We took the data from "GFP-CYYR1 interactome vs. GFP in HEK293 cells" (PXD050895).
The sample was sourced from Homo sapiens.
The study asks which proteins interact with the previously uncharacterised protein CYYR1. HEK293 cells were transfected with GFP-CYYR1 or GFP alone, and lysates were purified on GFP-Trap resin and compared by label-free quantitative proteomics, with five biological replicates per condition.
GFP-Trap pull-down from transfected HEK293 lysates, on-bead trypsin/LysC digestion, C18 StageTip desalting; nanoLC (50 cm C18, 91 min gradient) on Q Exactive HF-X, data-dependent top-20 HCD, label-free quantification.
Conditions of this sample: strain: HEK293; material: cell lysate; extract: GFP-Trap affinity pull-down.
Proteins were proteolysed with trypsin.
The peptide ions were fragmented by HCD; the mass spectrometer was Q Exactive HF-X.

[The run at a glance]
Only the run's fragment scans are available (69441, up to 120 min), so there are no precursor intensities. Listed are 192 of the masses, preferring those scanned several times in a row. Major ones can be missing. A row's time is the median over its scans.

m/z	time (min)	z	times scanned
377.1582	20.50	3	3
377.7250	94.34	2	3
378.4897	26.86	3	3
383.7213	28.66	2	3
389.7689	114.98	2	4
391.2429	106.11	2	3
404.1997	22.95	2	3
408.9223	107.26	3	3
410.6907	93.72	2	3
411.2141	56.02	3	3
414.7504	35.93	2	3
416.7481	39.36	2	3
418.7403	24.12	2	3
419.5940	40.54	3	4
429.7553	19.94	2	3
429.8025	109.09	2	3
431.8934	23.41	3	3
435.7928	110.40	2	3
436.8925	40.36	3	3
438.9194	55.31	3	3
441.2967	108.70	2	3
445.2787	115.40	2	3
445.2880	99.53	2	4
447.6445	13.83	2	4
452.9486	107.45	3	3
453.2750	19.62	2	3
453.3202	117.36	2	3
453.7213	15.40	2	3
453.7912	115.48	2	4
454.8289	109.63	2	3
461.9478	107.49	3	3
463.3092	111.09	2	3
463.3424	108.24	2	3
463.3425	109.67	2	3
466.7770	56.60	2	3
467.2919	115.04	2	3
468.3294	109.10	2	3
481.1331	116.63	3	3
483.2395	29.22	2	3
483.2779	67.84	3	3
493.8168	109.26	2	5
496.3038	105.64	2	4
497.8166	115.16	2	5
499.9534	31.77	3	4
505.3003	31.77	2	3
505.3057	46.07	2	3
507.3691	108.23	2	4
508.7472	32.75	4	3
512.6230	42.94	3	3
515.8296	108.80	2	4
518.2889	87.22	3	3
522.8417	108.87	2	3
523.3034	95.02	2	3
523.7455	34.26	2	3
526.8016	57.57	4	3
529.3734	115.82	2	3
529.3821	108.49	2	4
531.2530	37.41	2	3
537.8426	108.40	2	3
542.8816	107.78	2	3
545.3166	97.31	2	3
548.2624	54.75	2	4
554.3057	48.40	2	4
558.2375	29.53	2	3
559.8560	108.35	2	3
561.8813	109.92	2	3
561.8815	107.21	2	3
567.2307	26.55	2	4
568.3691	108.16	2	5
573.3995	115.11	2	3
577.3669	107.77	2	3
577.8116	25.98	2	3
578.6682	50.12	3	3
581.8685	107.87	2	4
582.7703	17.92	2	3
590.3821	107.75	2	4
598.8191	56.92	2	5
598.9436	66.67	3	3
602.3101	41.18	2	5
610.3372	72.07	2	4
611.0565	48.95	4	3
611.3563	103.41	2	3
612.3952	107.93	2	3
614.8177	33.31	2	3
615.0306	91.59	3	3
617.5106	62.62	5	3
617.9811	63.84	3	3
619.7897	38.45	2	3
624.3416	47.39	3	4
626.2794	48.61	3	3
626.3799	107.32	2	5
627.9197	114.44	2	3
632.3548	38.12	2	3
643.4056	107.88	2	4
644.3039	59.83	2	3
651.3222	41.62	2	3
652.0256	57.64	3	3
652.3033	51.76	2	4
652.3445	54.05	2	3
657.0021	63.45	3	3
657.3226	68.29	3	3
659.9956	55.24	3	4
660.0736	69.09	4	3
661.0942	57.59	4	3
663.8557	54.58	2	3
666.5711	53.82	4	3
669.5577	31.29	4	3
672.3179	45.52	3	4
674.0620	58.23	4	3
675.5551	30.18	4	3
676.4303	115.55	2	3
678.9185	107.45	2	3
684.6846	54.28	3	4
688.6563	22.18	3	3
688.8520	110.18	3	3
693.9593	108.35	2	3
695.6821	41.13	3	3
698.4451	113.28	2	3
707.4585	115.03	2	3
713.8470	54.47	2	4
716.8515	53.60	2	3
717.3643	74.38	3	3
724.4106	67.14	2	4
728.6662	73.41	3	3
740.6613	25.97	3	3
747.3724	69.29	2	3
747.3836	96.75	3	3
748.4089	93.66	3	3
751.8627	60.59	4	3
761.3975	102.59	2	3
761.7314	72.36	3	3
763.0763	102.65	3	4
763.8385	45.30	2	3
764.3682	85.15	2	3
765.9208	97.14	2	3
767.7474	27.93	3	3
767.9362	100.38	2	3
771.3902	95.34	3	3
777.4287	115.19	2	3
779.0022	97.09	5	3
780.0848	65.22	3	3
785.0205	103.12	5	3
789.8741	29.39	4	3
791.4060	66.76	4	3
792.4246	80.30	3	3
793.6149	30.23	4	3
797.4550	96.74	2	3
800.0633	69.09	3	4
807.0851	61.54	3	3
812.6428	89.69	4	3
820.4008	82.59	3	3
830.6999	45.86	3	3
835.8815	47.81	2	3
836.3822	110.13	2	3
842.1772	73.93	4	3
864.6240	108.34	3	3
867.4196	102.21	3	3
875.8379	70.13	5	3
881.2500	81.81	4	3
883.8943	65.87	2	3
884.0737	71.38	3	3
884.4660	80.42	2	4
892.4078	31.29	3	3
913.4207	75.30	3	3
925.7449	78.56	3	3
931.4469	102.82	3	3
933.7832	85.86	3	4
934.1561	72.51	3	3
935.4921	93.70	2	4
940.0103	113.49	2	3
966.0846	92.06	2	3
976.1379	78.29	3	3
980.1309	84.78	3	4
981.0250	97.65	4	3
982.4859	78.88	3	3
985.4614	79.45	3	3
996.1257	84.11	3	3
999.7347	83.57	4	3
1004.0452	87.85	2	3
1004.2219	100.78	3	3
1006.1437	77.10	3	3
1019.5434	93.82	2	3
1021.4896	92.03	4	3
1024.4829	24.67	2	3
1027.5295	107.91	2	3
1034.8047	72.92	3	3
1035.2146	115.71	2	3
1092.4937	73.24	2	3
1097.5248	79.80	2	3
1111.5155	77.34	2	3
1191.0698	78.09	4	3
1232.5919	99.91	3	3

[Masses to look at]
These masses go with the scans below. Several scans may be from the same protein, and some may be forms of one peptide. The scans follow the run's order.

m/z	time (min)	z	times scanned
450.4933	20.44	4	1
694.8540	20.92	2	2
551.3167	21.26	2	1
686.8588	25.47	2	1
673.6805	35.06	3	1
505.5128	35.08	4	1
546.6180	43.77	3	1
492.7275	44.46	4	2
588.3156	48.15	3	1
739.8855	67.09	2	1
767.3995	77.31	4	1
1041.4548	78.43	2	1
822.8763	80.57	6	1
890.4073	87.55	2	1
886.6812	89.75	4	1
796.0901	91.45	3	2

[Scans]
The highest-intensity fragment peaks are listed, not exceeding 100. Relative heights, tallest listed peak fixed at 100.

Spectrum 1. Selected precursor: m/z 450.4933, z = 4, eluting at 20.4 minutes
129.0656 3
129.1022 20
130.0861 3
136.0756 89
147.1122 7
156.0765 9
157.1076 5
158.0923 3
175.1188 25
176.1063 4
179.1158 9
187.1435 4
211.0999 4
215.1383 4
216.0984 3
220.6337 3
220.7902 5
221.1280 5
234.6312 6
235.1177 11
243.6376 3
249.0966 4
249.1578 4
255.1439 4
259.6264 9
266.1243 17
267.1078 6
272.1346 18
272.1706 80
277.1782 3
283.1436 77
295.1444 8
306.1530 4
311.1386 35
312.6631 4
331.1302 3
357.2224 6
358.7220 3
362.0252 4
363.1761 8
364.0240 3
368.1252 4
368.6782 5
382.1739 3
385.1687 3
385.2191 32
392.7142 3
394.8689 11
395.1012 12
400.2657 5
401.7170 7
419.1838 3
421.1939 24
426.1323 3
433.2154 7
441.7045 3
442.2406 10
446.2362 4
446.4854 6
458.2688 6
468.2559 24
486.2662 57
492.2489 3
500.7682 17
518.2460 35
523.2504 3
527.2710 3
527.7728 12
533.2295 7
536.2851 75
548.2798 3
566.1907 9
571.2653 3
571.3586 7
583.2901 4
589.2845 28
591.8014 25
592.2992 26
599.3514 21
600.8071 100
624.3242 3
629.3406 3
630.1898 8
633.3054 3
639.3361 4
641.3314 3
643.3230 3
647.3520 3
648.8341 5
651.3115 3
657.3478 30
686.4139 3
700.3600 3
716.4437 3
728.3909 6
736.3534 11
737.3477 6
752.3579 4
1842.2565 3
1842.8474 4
Best match: RDITLEASRENNKPR
ID confidence: high, 99%
Source protein: Serine/threonine-protein phosphatase 2A 55 kDa regulatory subunit B alpha isoform (PPP2R2A, P63151)
Interpreted peaks: {"y1": 175.1188, "y2": 272.1706, "y3": 400.2657, "y8++": 500.7682, "y9++": 536.2851, "y10++": 600.8071, "y11++": 657.3478, "b2": 272.1346, "b3": 385.2191, "b4": 486.2662, "b4++": 243.6376, "b5": 599.3514, "b6": 728.3909, "b11++": 643.3230, "y1-H2O": 157.1076, "y1-NH3": 158.0923, "y2-NH3": 255.1439, "y8-NH3++": 492.2489, "y9-NH3++": 527.7728, "y10-H2O++": 591.8014, "y10-NH3++": 592.2992, "y11-NH3++": 648.8341, "b4-H2O": 468.2559, "b4-H2O++": 234.6312, "a3": 357.2224, "a4": 458.2688, "a5": 571.3586, "parent-NH3++++": 446.2362, "int(IT-CO)": 187.1435, "int(IT)": 215.1383, "parent-NH3++++ 13C": 446.4854}

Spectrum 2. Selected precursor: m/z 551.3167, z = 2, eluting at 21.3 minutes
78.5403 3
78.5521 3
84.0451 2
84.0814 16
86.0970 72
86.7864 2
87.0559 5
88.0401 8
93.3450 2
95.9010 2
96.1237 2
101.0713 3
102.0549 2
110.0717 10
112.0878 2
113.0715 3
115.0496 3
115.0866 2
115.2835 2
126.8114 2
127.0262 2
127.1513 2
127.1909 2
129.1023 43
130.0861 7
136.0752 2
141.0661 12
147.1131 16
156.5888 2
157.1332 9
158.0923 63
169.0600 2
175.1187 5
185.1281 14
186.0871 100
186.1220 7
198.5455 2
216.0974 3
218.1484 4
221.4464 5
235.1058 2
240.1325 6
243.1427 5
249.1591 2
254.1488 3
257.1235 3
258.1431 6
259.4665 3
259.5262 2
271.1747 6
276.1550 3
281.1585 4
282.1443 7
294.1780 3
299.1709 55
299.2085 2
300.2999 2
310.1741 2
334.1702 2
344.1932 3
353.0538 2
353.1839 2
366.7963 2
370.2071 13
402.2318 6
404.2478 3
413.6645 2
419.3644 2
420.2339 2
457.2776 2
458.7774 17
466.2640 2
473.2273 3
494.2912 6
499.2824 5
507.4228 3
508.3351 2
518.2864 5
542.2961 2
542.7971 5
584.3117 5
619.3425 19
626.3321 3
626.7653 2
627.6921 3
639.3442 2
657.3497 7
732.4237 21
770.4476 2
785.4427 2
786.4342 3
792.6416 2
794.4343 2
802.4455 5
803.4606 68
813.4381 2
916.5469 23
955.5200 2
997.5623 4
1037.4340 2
Best match: NAIAITNKEK
ID confidence: high, 99%
Source protein: a variant or close relative of Stromal membrane-associated protein 1 (SMAP1, Q8IYB5)
Interpreted peaks: {"y1": 147.1131, "y2": 276.1550, "y3": 404.2478, "y4": 518.2864, "y5": 619.3425, "y5++": 310.1741, "y6": 732.4237, "y7": 803.4606, "y7++": 402.2318, "y8": 916.5469, "y8++": 458.7774, "y9++": 494.2912, "b2": 186.0871, "b3": 299.1709, "b4": 370.2071, "b9": 955.5200, "y1-H2O": 129.1023, "y1-NH3": 130.0861, "y2-H2O": 258.1431, "y7-H2O": 785.4427, "y7-NH3": 786.4342, "b2-NH3": 169.0600, "b3-H2O": 281.1585, "b3-NH3": 282.1443, "b4-NH3": 353.1839, "b5-NH3": 466.2640, "a1": 87.0559, "a2": 158.0923, "a3": 271.1747, "parent-NH3++": 542.7971, "int(AI-CO)": 157.1332, "int(AI)": 185.1281, "int(TN)": 216.0974, "int(NK)": 243.1427, "int(TNK)": 344.1932, "int(ITNK)": 457.2776, "E-H2O immonium": 84.0451, "K-NH3 immonium": 84.0814, "L/I immonium": 86.0970, "E immonium": 102.0549}

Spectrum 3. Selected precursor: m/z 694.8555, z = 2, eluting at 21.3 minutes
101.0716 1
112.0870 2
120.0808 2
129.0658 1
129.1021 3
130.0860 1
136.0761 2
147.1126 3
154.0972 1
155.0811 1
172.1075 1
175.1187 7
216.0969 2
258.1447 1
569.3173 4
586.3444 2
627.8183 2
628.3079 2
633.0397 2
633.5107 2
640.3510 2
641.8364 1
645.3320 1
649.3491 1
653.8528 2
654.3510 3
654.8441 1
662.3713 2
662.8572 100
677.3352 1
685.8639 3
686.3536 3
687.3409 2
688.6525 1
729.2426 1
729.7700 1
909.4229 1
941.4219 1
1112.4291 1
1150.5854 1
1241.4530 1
Best match: GASQAGM[Oxidation]LAPGTRR
ID confidence: fairly high, 90%
Source protein: Calponin-3 (CNN3, Q15417)
Interpreted peaks: {"y1": 175.1187, "y5": 586.3444, "b2": 129.0658, "b3": 216.0969, "y5-NH3": 569.3173, "y6-NH3": 640.3510, "a2": 101.0716, "parent-CH4SO++": 662.8572, "parent-H2O++": 685.8639, "parent-NH3++": 686.3536, "R-NH3 immonium": 112.0870}

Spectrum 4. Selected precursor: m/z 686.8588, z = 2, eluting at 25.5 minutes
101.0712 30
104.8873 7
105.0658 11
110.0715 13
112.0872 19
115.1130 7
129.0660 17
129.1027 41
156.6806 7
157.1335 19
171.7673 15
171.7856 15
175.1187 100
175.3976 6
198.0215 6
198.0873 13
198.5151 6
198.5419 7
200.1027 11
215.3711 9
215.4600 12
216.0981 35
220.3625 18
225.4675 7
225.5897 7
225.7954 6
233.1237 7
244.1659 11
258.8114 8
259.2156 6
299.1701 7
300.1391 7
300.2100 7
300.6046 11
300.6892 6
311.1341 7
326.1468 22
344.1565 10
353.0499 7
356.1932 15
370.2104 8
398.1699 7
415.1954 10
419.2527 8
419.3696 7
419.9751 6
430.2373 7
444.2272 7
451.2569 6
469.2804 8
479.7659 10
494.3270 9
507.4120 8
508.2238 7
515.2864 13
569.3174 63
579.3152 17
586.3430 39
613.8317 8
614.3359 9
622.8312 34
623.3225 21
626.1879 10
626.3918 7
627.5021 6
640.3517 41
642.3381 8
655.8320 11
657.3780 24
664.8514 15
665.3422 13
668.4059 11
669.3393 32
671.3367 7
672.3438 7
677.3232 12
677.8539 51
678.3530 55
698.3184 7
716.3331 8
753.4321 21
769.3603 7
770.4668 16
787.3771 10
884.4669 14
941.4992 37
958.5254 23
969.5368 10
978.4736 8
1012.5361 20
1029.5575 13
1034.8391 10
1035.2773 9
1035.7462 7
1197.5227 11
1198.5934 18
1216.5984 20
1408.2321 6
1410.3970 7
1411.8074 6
Relative to scan 3, this peptide measures about 15.99 Da lighter. Recurring here: scan 3's b2, b3, y1 and y5.
Best match: GASQAGMLAPGTRR
ID confidence: high, 99%
Source protein: Calponin-3 (CNN3, Q15417)
Interpreted peaks: {"y1": 175.1187, "y5": 586.3430, "y6": 657.3780, "y7": 770.4668, "y8++": 451.2569, "y9": 958.5254, "y9++": 479.7659, "y10": 1029.5575, "y10++": 515.2864, "y11++": 579.3152, "y12++": 622.8312, "b2": 129.0660, "b3": 216.0981, "b4": 344.1565, "b5": 415.1954, "b8": 716.3331, "b9": 787.3771, "b13": 1198.5934, "y5-NH3": 569.3174, "y6-NH3": 640.3517, "y7-NH3": 753.4321, "y9-NH3": 941.4992, "y10-NH3": 1012.5361, "y12-H2O++": 613.8317, "b3-H2O": 198.0873, "b4-H2O": 326.1468, "b5-NH3": 398.1699, "b9-H2O": 769.3603, "a2": 101.0712, "parent-H2O++": 677.8539, "parent-NH3++": 678.3530, "int(QA)": 200.1027, "R-NH3 immonium": 112.0872, "y12-H2O++ 13C": 614.3359}

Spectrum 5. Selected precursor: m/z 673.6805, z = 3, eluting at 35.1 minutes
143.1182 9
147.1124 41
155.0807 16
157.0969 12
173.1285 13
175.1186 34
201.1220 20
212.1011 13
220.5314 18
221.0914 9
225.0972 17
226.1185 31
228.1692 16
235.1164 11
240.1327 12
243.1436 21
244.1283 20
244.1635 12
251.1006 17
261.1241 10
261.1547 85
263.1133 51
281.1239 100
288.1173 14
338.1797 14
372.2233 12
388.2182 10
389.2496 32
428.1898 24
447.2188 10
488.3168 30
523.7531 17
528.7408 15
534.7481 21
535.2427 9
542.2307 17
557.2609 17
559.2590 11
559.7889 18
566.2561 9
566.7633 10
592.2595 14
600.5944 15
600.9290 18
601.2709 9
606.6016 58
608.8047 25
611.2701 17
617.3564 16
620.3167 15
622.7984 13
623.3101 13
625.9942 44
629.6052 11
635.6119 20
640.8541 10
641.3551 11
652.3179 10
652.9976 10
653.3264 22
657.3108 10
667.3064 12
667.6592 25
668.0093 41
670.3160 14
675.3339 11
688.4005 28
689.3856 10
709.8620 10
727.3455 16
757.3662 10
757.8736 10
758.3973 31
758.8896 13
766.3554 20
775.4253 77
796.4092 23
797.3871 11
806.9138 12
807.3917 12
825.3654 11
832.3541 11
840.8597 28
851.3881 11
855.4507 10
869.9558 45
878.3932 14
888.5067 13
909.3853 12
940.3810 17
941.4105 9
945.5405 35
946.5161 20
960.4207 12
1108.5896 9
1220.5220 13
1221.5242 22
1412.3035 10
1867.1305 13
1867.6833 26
Best match: [Acetyl]-THFNKGPSYGLSAEVKNK
ID confidence: high, 99%
Source protein: Calponin-3 (CNN3, Q15417)
Interpreted peaks: {"y1": 147.1124, "y2": 261.1547, "y3": 389.2496, "y4": 488.3168, "y5": 617.3564, "y6": 688.4005, "y7": 775.4253, "y7++": 388.2182, "y8": 888.5067, "y9": 945.5405, "y10": 1108.5896, "y15++": 796.4092, "y16++": 869.9558, "y17+++": 625.9942, "b2": 281.1239, "b3": 428.1898, "b4": 542.2307, "b5": 670.3160, "b6": 727.3455, "b10++": 566.2561, "b11++": 622.7984, "b14++": 766.3554, "y2-H2O": 243.1436, "y2-NH3": 244.1283, "y3-NH3": 372.2233, "y7-NH3": 758.3973, "b2-H2O": 263.1133, "b5-H2O": 652.3179, "b8-H2O++": 447.2188, "b9-H2O++": 528.7408, "b10-H2O++": 557.2609, "b12-H2O++": 657.3108, "parent-NH3+++": 668.0093, "int(GP)": 155.0807, "int(LS-CO)": 173.1285, "int(LS)": 201.1220, "int(YG)": 221.0914, "int(VK)": 228.1692, "int(SY)": 251.1006, "int(SAE)": 288.1173, "b10++ 13C": 566.7633}

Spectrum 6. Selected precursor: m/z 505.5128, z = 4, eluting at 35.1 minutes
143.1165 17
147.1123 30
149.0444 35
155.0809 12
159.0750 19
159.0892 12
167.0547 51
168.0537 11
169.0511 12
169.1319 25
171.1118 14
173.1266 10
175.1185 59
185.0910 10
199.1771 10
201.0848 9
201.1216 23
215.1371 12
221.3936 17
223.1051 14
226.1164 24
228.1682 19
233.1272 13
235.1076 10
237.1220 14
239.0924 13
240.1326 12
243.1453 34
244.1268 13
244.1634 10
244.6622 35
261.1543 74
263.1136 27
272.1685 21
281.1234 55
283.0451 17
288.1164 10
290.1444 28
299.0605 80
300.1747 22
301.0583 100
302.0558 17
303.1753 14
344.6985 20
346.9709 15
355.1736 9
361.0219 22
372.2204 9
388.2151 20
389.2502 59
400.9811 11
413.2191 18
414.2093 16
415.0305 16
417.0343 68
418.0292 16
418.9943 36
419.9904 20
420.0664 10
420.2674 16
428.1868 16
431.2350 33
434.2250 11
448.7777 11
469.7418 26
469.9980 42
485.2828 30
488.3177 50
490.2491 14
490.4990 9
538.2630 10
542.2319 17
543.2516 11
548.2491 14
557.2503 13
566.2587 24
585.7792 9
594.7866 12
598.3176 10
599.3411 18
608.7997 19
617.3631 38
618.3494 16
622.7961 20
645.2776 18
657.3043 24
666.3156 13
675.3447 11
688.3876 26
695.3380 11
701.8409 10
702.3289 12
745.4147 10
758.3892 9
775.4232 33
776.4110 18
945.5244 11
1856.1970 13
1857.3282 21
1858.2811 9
The same neutral mass as scan 5, in a different charge state and at about the same time. Shared peaks include that scan's y2, y3, y4, y5, y6, y7, y7++ and y9.
Best match: [Acetyl]-THFNKGPSYGLSAEVKNK
ID confidence: high, 99%
Source protein: Calponin-3 (CNN3, Q15417)
Interpreted peaks: {"y1": 147.1123, "y2": 261.1543, "y3": 389.2502, "y4": 488.3177, "y4++": 244.6622, "y5": 617.3631, "y6": 688.3876, "y6++": 344.6985, "y7": 775.4232, "y7++": 388.2151, "y9": 945.5244, "y11++": 598.3176, "y13++": 675.3447, "y17++++": 469.7418, "b2": 281.1234, "b3": 428.1868, "b4": 542.2319, "b10++": 566.2587, "b11++": 622.7961, "b12++": 666.3156, "b13++": 701.8409, "y2-H2O": 243.1453, "y2-NH3": 244.1268, "y3-NH3": 372.2204, "y5-H2O": 599.3411, "y5-H2O++": 300.1747, "y7-NH3": 758.3892, "b2-H2O": 263.1136, "b6-H2O++": 355.1736, "b10-H2O++": 557.2503, "b12-H2O++": 657.3043, "int(SAE)": 288.1164}

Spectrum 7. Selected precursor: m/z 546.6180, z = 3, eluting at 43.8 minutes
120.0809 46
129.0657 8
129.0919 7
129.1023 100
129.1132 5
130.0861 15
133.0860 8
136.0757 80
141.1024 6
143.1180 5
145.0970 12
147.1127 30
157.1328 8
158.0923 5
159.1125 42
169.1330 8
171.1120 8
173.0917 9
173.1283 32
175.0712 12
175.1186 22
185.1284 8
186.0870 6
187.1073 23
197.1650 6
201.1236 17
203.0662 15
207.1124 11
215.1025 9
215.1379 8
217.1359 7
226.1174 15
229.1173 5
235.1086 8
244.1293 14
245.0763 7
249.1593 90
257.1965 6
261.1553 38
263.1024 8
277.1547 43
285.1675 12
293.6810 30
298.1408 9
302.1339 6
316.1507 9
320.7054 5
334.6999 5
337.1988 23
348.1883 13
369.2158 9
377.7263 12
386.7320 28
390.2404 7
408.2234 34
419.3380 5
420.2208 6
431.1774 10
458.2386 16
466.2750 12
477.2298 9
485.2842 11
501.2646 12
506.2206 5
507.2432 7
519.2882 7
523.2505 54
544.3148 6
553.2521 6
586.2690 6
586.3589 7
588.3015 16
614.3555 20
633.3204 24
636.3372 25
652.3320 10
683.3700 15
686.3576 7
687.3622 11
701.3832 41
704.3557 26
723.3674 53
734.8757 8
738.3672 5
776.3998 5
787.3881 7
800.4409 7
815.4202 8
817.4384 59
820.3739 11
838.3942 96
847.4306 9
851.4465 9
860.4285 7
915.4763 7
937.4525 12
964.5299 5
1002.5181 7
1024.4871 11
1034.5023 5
Best match: KKDEISVDSLDFNK
ID confidence: high, 99%
Source protein: Serine/threonine-protein phosphatase 2A 55 kDa regulatory subunit B alpha isoform (PPP2R2A, P63151)
Interpreted peaks: {"y1": 147.1127, "y2": 261.1553, "y3": 408.2234, "y4": 523.2505, "y5": 636.3372, "y6": 723.3674, "y7": 838.3942, "y8": 937.4525, "y9": 1024.4871, "b2": 257.1965, "b2++": 129.1023, "b4": 501.2646, "b5": 614.3555, "b6": 701.3832, "b7": 800.4409, "b8": 915.4763, "b8++": 458.2386, "b9": 1002.5181, "y1-NH3": 130.0861, "y2-NH3": 244.1293, "y4-NH3": 506.2206, "y7-H2O": 820.3739, "b6-H2O": 683.3700, "a5": 586.3589, "int(DSL-H2O)": 298.1408, "int(SVD)": 302.1339, "int(DSL)": 316.1507, "int(DSLD)": 431.1774, "F immonium": 120.0809}

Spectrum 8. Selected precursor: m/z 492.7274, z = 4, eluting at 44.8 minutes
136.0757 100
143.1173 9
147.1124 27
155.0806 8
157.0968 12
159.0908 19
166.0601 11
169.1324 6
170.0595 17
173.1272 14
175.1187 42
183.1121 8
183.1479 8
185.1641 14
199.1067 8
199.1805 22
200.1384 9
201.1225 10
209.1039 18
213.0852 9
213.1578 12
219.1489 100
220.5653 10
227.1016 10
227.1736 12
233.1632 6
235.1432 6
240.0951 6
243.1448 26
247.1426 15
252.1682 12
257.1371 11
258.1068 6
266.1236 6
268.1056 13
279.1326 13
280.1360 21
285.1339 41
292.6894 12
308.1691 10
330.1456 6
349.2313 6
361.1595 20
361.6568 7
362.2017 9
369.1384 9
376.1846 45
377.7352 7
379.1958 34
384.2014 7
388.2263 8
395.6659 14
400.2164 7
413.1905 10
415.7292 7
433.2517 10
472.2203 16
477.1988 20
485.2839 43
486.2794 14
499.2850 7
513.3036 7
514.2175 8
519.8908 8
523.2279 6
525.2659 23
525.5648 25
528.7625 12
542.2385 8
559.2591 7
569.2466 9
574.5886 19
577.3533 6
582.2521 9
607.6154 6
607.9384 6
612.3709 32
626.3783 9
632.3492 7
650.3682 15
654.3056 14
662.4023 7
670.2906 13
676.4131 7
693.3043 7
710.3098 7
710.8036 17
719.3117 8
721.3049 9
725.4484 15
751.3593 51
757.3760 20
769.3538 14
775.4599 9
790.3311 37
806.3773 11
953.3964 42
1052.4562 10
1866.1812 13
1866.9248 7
Best match: none found

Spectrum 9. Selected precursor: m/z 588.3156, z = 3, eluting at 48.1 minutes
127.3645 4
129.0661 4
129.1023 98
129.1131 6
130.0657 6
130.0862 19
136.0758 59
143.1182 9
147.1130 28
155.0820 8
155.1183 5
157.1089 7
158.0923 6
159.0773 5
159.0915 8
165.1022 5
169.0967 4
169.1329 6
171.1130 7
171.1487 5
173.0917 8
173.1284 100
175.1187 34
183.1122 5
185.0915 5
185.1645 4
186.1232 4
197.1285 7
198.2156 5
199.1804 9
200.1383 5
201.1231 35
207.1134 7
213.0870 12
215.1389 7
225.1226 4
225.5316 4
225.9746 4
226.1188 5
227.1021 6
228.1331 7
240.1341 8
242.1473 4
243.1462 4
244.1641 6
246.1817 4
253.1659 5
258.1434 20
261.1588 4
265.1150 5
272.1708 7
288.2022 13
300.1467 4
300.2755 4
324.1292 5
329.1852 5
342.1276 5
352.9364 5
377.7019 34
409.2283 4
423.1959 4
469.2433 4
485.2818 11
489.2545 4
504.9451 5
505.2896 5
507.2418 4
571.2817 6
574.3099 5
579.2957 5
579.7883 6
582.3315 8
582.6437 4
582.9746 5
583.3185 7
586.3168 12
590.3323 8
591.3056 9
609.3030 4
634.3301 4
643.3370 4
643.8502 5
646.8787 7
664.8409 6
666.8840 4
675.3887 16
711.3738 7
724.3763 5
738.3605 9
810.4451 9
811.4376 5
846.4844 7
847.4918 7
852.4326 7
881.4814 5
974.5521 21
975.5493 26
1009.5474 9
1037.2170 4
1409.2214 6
Best match: RRPQTDQAVEFFIR
ID confidence: high, 99%
Source protein: Stromal membrane-associated protein 1 (SMAP1, Q8IYB5)
Interpreted peaks: {"y1": 175.1187, "y2": 288.2022, "y4": 582.3315, "y5": 711.3738, "y6": 810.4451, "y7": 881.4814, "y8": 1009.5474, "b2++": 157.1089, "b6++": 377.7019, "b10++": 591.3056, "b11++": 664.8409, "b12++": 738.3605, "y1-NH3": 158.0923, "a1": 129.1131, "parent-NH3+++": 582.6437, "parent-NH3+++ 13C": 582.9746}

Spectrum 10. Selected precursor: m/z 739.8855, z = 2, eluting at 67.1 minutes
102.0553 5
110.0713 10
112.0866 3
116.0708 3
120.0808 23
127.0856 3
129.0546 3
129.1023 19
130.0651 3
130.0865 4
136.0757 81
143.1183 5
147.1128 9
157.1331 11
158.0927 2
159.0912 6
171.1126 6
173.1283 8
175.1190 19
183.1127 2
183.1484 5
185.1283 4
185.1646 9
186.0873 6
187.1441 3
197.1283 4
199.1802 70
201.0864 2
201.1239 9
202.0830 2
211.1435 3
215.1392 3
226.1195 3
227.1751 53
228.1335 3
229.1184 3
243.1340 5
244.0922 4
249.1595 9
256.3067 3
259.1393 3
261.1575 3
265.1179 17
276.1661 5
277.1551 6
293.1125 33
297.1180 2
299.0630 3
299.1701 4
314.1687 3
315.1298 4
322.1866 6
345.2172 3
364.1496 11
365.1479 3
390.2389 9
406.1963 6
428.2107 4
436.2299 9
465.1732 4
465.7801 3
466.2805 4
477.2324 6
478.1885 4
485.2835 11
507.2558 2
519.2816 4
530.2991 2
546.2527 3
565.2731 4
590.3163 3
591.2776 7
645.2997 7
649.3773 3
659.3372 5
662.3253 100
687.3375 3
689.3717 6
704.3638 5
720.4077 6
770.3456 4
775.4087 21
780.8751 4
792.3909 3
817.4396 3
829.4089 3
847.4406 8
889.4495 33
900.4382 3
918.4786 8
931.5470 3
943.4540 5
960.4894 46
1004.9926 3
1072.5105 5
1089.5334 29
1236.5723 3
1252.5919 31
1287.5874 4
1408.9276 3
Best match: LLYEANLPENFR
ID confidence: high, 99%
Source protein: Stromal membrane-associated protein 1 (SMAP1, Q8IYB5)
Interpreted peaks: {"y1": 175.1190, "y2": 322.1866, "y3": 436.2299, "y4": 565.2731, "y5": 662.3253, "y6": 775.4087, "y7": 889.4495, "y8": 960.4894, "y9": 1089.5334, "y10": 1252.5919, "b2": 227.1751, "b3": 390.2389, "b4": 519.2816, "b5": 590.3163, "b6": 704.3638, "b7": 817.4396, "y1-NH3": 158.0927, "y5-NH3": 645.2997, "y8-NH3": 943.4540, "y9-NH3": 1072.5105, "b6-NH3": 687.3375, "a2": 199.1802, "int(LP-CO)": 183.1484, "int(AN)": 186.0873, "int(EA)": 201.0864, "int(LP)": 211.1435, "int(NL)": 228.1335, "int(EN)": 244.0922, "int(LY-CO)": 249.1595, "int(YE-CO)": 265.1179, "int(LY)": 277.1551, "int(YE)": 293.1125, "int(EAN-H2O)": 297.1180, "int(ANL)": 299.1701, "int(EAN)": 315.1298, "int(YEA)": 364.1496, "int(LYE)": 406.1963, "int(EANL)": 428.2107, "int(LYEA)": 477.2324, "E immonium": 102.0553, "R-NH3 immonium": 112.0866, "F immonium": 120.0808, "Y immonium": 136.0757}

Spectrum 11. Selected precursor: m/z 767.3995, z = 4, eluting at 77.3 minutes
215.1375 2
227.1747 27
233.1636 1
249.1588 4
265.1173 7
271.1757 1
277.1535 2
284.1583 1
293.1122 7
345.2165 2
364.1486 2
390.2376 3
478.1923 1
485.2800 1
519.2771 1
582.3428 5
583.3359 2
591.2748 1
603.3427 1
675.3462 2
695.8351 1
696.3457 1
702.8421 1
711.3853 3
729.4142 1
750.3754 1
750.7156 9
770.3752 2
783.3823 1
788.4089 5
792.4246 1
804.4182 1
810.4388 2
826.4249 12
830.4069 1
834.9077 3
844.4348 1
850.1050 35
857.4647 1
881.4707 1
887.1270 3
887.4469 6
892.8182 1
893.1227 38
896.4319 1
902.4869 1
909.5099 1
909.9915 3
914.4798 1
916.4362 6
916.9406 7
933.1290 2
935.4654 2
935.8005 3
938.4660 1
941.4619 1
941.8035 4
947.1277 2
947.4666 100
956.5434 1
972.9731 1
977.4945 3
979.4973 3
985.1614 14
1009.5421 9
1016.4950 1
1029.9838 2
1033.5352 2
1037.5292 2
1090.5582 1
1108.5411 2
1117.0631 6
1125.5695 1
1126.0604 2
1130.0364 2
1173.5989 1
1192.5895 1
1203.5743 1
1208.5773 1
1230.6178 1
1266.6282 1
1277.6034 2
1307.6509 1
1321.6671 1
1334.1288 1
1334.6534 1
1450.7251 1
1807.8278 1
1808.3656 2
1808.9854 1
Against scan 9, this peptide measures about 1303.64 Da heavier. The peaks in common include scan 9's y4, y5, y6, y7 and y8.
Best match: LLYEANLPENFRRPQTDQAVEFFIR
ID confidence: high, 99%
Source protein: Stromal membrane-associated protein 1 (SMAP1, Q8IYB5)
Interpreted peaks: {"y4": 582.3428, "y5": 711.3853, "y6": 810.4388, "y7": 881.4707, "y8": 1009.5421, "y12": 1450.7251, "y16+++": 675.3462, "y18++": 1125.5695, "y18+++": 750.7156, "y19+++": 788.4089, "y20+++": 826.4249, "y21+++": 850.1050, "y22+++": 893.1227, "y23+++": 947.4666, "y24+++": 985.1614, "b2": 227.1747, "b3": 390.2376, "b4": 519.2771, "b14++": 857.4647, "y2-NH3": 271.1757, "y6-H2O": 792.4246, "y10-NH3": 1208.5773, "y18-NH3++": 1117.0631, "y19-NH3++": 1173.5989, "y20-NH3++": 1230.6178, "b22-H2O++": 1307.6509, "int(LY-CO)": 249.1588, "int(YE-CO)": 265.1173, "int(LY)": 277.1535, "int(YE)": 293.1122, "int(YEA)": 364.1486, "int(YEAN)": 478.1923}

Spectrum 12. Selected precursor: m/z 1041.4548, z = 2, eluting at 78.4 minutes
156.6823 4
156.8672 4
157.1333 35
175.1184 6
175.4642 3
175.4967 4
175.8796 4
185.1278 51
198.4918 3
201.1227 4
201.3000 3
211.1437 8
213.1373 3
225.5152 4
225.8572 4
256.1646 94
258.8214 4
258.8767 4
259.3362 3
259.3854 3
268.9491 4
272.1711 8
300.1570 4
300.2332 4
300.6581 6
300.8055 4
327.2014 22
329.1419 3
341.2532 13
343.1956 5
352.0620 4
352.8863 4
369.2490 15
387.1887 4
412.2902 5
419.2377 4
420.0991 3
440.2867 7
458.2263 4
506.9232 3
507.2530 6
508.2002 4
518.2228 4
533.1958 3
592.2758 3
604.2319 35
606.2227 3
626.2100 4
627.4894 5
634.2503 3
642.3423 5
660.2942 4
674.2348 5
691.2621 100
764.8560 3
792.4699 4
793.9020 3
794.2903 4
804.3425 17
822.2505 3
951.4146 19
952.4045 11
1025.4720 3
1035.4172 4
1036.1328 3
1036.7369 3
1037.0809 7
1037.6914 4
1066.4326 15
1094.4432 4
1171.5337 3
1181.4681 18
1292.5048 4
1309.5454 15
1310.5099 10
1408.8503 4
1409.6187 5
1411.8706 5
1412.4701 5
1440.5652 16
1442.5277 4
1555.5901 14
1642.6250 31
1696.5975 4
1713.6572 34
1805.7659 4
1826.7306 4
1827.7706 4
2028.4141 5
Best match: AIAIASDMQD[Dehydrated]DFISP[Oxidation]CGACR
ID confidence: low, 40%
Competing matches: something else (low, 60%)
Source protein: Cytidine deaminase (CDA, P32320), if the peptide is right
Interpreted peaks: {"y1": 175.1184, "y11": 1181.4681, "y13": 1440.5652, "y14": 1555.5901, "y15": 1642.6250, "y16": 1713.6572, "y17": 1826.7306, "b2": 185.1278, "b3": 256.1646, "b4": 369.2490, "b5": 440.2867, "b7": 642.3423, "y7-H2O": 691.2621, "y8-H2O": 804.3425, "y9-H2O": 951.4146, "y9-NH3": 952.4045, "y10-H2O": 1066.4326, "y12-NH3": 1292.5048, "a2": 157.1333, "a4": 341.2532, "a5": 412.2902, "int(IS)": 201.1227, "int(AIAS)": 343.1956, "int(IASD)": 387.1887}

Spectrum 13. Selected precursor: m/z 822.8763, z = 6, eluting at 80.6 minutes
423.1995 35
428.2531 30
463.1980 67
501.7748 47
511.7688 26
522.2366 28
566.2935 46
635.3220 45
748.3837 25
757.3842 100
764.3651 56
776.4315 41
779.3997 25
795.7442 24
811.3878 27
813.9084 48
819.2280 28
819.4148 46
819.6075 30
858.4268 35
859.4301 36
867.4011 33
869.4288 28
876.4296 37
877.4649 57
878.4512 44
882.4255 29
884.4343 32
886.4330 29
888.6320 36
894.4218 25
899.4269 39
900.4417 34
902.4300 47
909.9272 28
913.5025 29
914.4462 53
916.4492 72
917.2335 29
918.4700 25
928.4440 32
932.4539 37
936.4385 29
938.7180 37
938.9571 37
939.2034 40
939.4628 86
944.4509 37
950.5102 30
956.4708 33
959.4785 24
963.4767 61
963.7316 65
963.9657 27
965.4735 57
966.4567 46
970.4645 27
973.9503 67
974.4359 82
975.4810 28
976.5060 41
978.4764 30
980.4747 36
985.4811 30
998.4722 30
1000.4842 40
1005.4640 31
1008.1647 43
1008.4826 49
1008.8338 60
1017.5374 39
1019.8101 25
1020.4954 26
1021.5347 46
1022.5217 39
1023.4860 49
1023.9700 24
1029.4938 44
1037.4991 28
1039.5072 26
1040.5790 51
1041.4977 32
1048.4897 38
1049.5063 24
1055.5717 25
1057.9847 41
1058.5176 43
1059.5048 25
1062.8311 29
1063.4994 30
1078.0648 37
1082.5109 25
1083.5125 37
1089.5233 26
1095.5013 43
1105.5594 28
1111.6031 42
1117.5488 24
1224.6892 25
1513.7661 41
Best match: not identified

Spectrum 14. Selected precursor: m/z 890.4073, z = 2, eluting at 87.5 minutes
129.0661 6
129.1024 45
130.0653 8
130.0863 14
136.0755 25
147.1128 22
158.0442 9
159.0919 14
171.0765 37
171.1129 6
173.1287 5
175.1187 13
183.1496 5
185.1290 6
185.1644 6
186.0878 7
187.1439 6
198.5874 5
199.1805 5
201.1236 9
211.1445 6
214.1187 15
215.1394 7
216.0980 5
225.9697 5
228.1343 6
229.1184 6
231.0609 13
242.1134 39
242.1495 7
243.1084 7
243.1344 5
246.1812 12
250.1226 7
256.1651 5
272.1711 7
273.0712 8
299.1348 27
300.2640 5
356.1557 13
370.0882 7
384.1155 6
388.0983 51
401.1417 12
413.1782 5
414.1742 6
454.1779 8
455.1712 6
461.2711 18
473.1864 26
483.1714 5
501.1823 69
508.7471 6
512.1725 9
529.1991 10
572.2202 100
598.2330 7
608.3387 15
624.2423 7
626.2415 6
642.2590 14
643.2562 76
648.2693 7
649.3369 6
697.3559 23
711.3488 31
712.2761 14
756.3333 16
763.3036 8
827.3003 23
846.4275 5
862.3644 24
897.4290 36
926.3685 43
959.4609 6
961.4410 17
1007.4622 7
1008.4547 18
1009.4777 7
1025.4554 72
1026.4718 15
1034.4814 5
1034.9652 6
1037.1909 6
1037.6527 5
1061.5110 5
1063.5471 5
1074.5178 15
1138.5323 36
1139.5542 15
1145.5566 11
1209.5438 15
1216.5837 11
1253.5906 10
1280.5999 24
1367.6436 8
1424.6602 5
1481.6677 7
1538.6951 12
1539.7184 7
Best match: [Acetyl]-AGAGGGNDIQWCFSQVK
ID confidence: high, 99%
Source protein: Serine/threonine-protein phosphatase 2A 55 kDa regulatory subunit B alpha isoform (PPP2R2A, P63151)
Interpreted peaks: {"y1": 147.1128, "y2": 246.1812, "y4": 461.2711, "y5": 608.3387, "y6": 711.3488, "y7": 897.4290, "y10": 1253.5906, "y11": 1367.6436, "y12": 1424.6602, "y14": 1538.6951, "b2": 171.0765, "b3": 242.1134, "b4": 299.1348, "b5": 356.1557, "b6": 413.1782, "y1-H2O": 129.1024, "y1-NH3": 130.0863, "y8-NH3": 1008.4547, "b8-H2O": 624.2423, "a3": 214.1187, "int(GAG)": 186.0878, "int(GAGG)": 243.1084, "W immonium": 159.0919}

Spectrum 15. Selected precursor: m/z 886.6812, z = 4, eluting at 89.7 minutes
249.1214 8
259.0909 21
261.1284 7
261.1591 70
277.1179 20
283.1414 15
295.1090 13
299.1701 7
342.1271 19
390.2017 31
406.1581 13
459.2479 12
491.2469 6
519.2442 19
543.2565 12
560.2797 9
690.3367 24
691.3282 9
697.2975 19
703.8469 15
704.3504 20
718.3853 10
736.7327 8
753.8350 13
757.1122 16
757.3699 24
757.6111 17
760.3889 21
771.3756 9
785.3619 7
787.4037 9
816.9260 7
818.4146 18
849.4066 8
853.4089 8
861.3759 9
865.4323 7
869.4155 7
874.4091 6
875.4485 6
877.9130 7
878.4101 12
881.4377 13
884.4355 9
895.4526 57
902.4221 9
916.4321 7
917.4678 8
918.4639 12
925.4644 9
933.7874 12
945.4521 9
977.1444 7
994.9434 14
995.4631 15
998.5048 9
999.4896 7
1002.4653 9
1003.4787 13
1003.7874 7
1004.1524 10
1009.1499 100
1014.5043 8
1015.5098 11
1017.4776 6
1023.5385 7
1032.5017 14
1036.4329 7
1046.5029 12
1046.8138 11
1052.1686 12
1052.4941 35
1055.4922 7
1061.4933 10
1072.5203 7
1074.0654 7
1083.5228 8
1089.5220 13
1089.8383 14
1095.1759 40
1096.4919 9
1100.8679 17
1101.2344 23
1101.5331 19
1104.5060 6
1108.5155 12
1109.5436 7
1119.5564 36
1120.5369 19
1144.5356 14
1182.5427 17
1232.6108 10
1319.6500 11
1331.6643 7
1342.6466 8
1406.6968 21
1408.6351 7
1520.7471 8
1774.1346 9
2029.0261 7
Best match: LFEEPEDPSNRSFFSEIISSISDVKFSHSGR
ID confidence: high, 99%
Source protein: Serine/threonine-protein phosphatase 2A 55 kDa regulatory subunit B alpha isoform (PPP2R2A, P63151)
Interpreted peaks: {"y5": 543.2565, "y6": 690.3367, "y7": 818.4146, "y8++": 459.2479, "y9": 1032.5017, "y10": 1119.5564, "y10++": 560.2797, "y11": 1232.6108, "y12": 1319.6500, "y13": 1406.6968, "y13++": 703.8469, "y14++": 760.3889, "y15++": 816.9260, "y16++": 881.4377, "y18++": 998.5048, "y24++": 1342.6466, "y24+++": 895.4526, "y25+++": 933.7874, "y27+++": 1009.1499, "y28+++": 1052.1686, "y29+++": 1095.1759, "b2": 261.1591, "b3": 390.2017, "b4": 519.2442, "y9-H2O": 1014.5043, "y9-NH3": 1015.5098, "y10-H2O": 1101.5331, "b19-NH3++": 1104.5060, "a4": 491.2469, "int(FE-CO)": 249.1214, "int(EE)": 259.0909, "int(FE)": 277.1179, "int(PED)": 342.1271, "int(FEE)": 406.1581, "y13++ 13C": 704.3504, "y28+++ 13C": 1052.4941}

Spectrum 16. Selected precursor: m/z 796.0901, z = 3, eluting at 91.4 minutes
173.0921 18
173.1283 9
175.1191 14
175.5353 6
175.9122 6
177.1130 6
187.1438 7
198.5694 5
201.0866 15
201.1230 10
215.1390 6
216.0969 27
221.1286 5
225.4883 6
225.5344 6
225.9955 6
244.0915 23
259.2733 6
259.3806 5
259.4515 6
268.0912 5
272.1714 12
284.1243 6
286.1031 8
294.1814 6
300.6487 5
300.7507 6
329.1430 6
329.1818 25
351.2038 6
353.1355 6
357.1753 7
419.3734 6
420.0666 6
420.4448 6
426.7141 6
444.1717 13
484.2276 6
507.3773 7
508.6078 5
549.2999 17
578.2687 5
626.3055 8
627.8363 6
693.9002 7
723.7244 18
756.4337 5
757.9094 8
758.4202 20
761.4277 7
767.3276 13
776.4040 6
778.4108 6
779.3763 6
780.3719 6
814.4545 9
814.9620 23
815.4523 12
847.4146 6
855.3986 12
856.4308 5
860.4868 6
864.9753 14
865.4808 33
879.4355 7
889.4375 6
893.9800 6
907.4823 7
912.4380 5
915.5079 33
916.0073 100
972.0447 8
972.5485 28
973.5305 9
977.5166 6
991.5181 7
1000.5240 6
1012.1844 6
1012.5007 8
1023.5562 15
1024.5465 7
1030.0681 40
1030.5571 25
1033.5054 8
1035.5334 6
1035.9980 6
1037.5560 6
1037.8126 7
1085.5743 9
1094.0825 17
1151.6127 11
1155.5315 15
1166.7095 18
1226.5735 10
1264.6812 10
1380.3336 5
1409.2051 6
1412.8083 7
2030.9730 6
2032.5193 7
Best match: AEQDITTLEQSISRLEGQVLR
ID confidence: fairly high, 90%
Source protein: Leucine-rich repeat flightless-interacting protein 2 (LRRFIP2, Q9Y608)
Interpreted peaks: {"y1": 175.1191, "y6++": 351.2038, "y13++": 757.9094, "y14++": 814.4545, "y15++": 864.9753, "y16++": 915.5079, "y17++": 972.0447, "b2": 201.0866, "b3": 329.1430, "b4": 444.1717, "b8-NH3": 855.3986, "a2": 173.0921}

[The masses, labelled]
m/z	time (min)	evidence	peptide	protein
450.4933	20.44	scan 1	RDITLEASRENNKPR	PPP2R2A
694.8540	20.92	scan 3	GASQAGM[Oxidation]LAPGTRR	CNN3
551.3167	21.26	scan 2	NAIAITNKEK	a variant or close relative of SMAP1
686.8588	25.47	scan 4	GASQAGMLAPGTRR	CNN3
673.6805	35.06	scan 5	[Acetyl]-THFNKGPSYGLSAEVKNK	CNN3
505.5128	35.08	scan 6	[Acetyl]-THFNKGPSYGLSAEVKNK	CNN3
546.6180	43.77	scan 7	KKDEISVDSLDFNK	PPP2R2A
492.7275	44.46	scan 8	no label	-
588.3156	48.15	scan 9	RRPQTDQAVEFFIR	SMAP1
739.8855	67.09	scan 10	LLYEANLPENFR	SMAP1
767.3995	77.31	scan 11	LLYEANLPENFRRPQTDQAVEFFIR	SMAP1
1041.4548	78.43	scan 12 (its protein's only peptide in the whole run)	AIAIASDMQD[Dehydrated]DFISP[Oxidation]CGACR (only a guess)	CDA, if the peptide is right (rests on one peptide)
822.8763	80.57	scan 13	no label	-
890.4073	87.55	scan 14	[Acetyl]-AGAGGGNDIQWCFSQVK	PPP2R2A
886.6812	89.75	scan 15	LFEEPEDPSNRSFFSEIISSISDVKFSHSGR	PPP2R2A
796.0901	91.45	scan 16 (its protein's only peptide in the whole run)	AEQDITTLEQSISRLEGQVLR	LRRFIP2 (rests on one peptide)

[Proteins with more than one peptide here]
- Scans 1, 7, 14 and 15: 4 peptides of Serine/threonine-protein phosphatase 2A 55 kDa regulatory subunit B alpha isoform (PPP2R2A, P63151). These scans cover residues 2-18, 268-298, 375-389 and 404-417 of its 447 residues.
- Scans 2, 9, 10 and 11: 4 peptides of Stromal membrane-associated protein 1 (SMAP1, Q8IYB5) or of its close relatives.
- Scans 3, 4, 5 and 6: 2 peptides of Calponin-3 (CNN3, Q15417). These scans cover residues 2-19 and 213-226 of its 329 residues.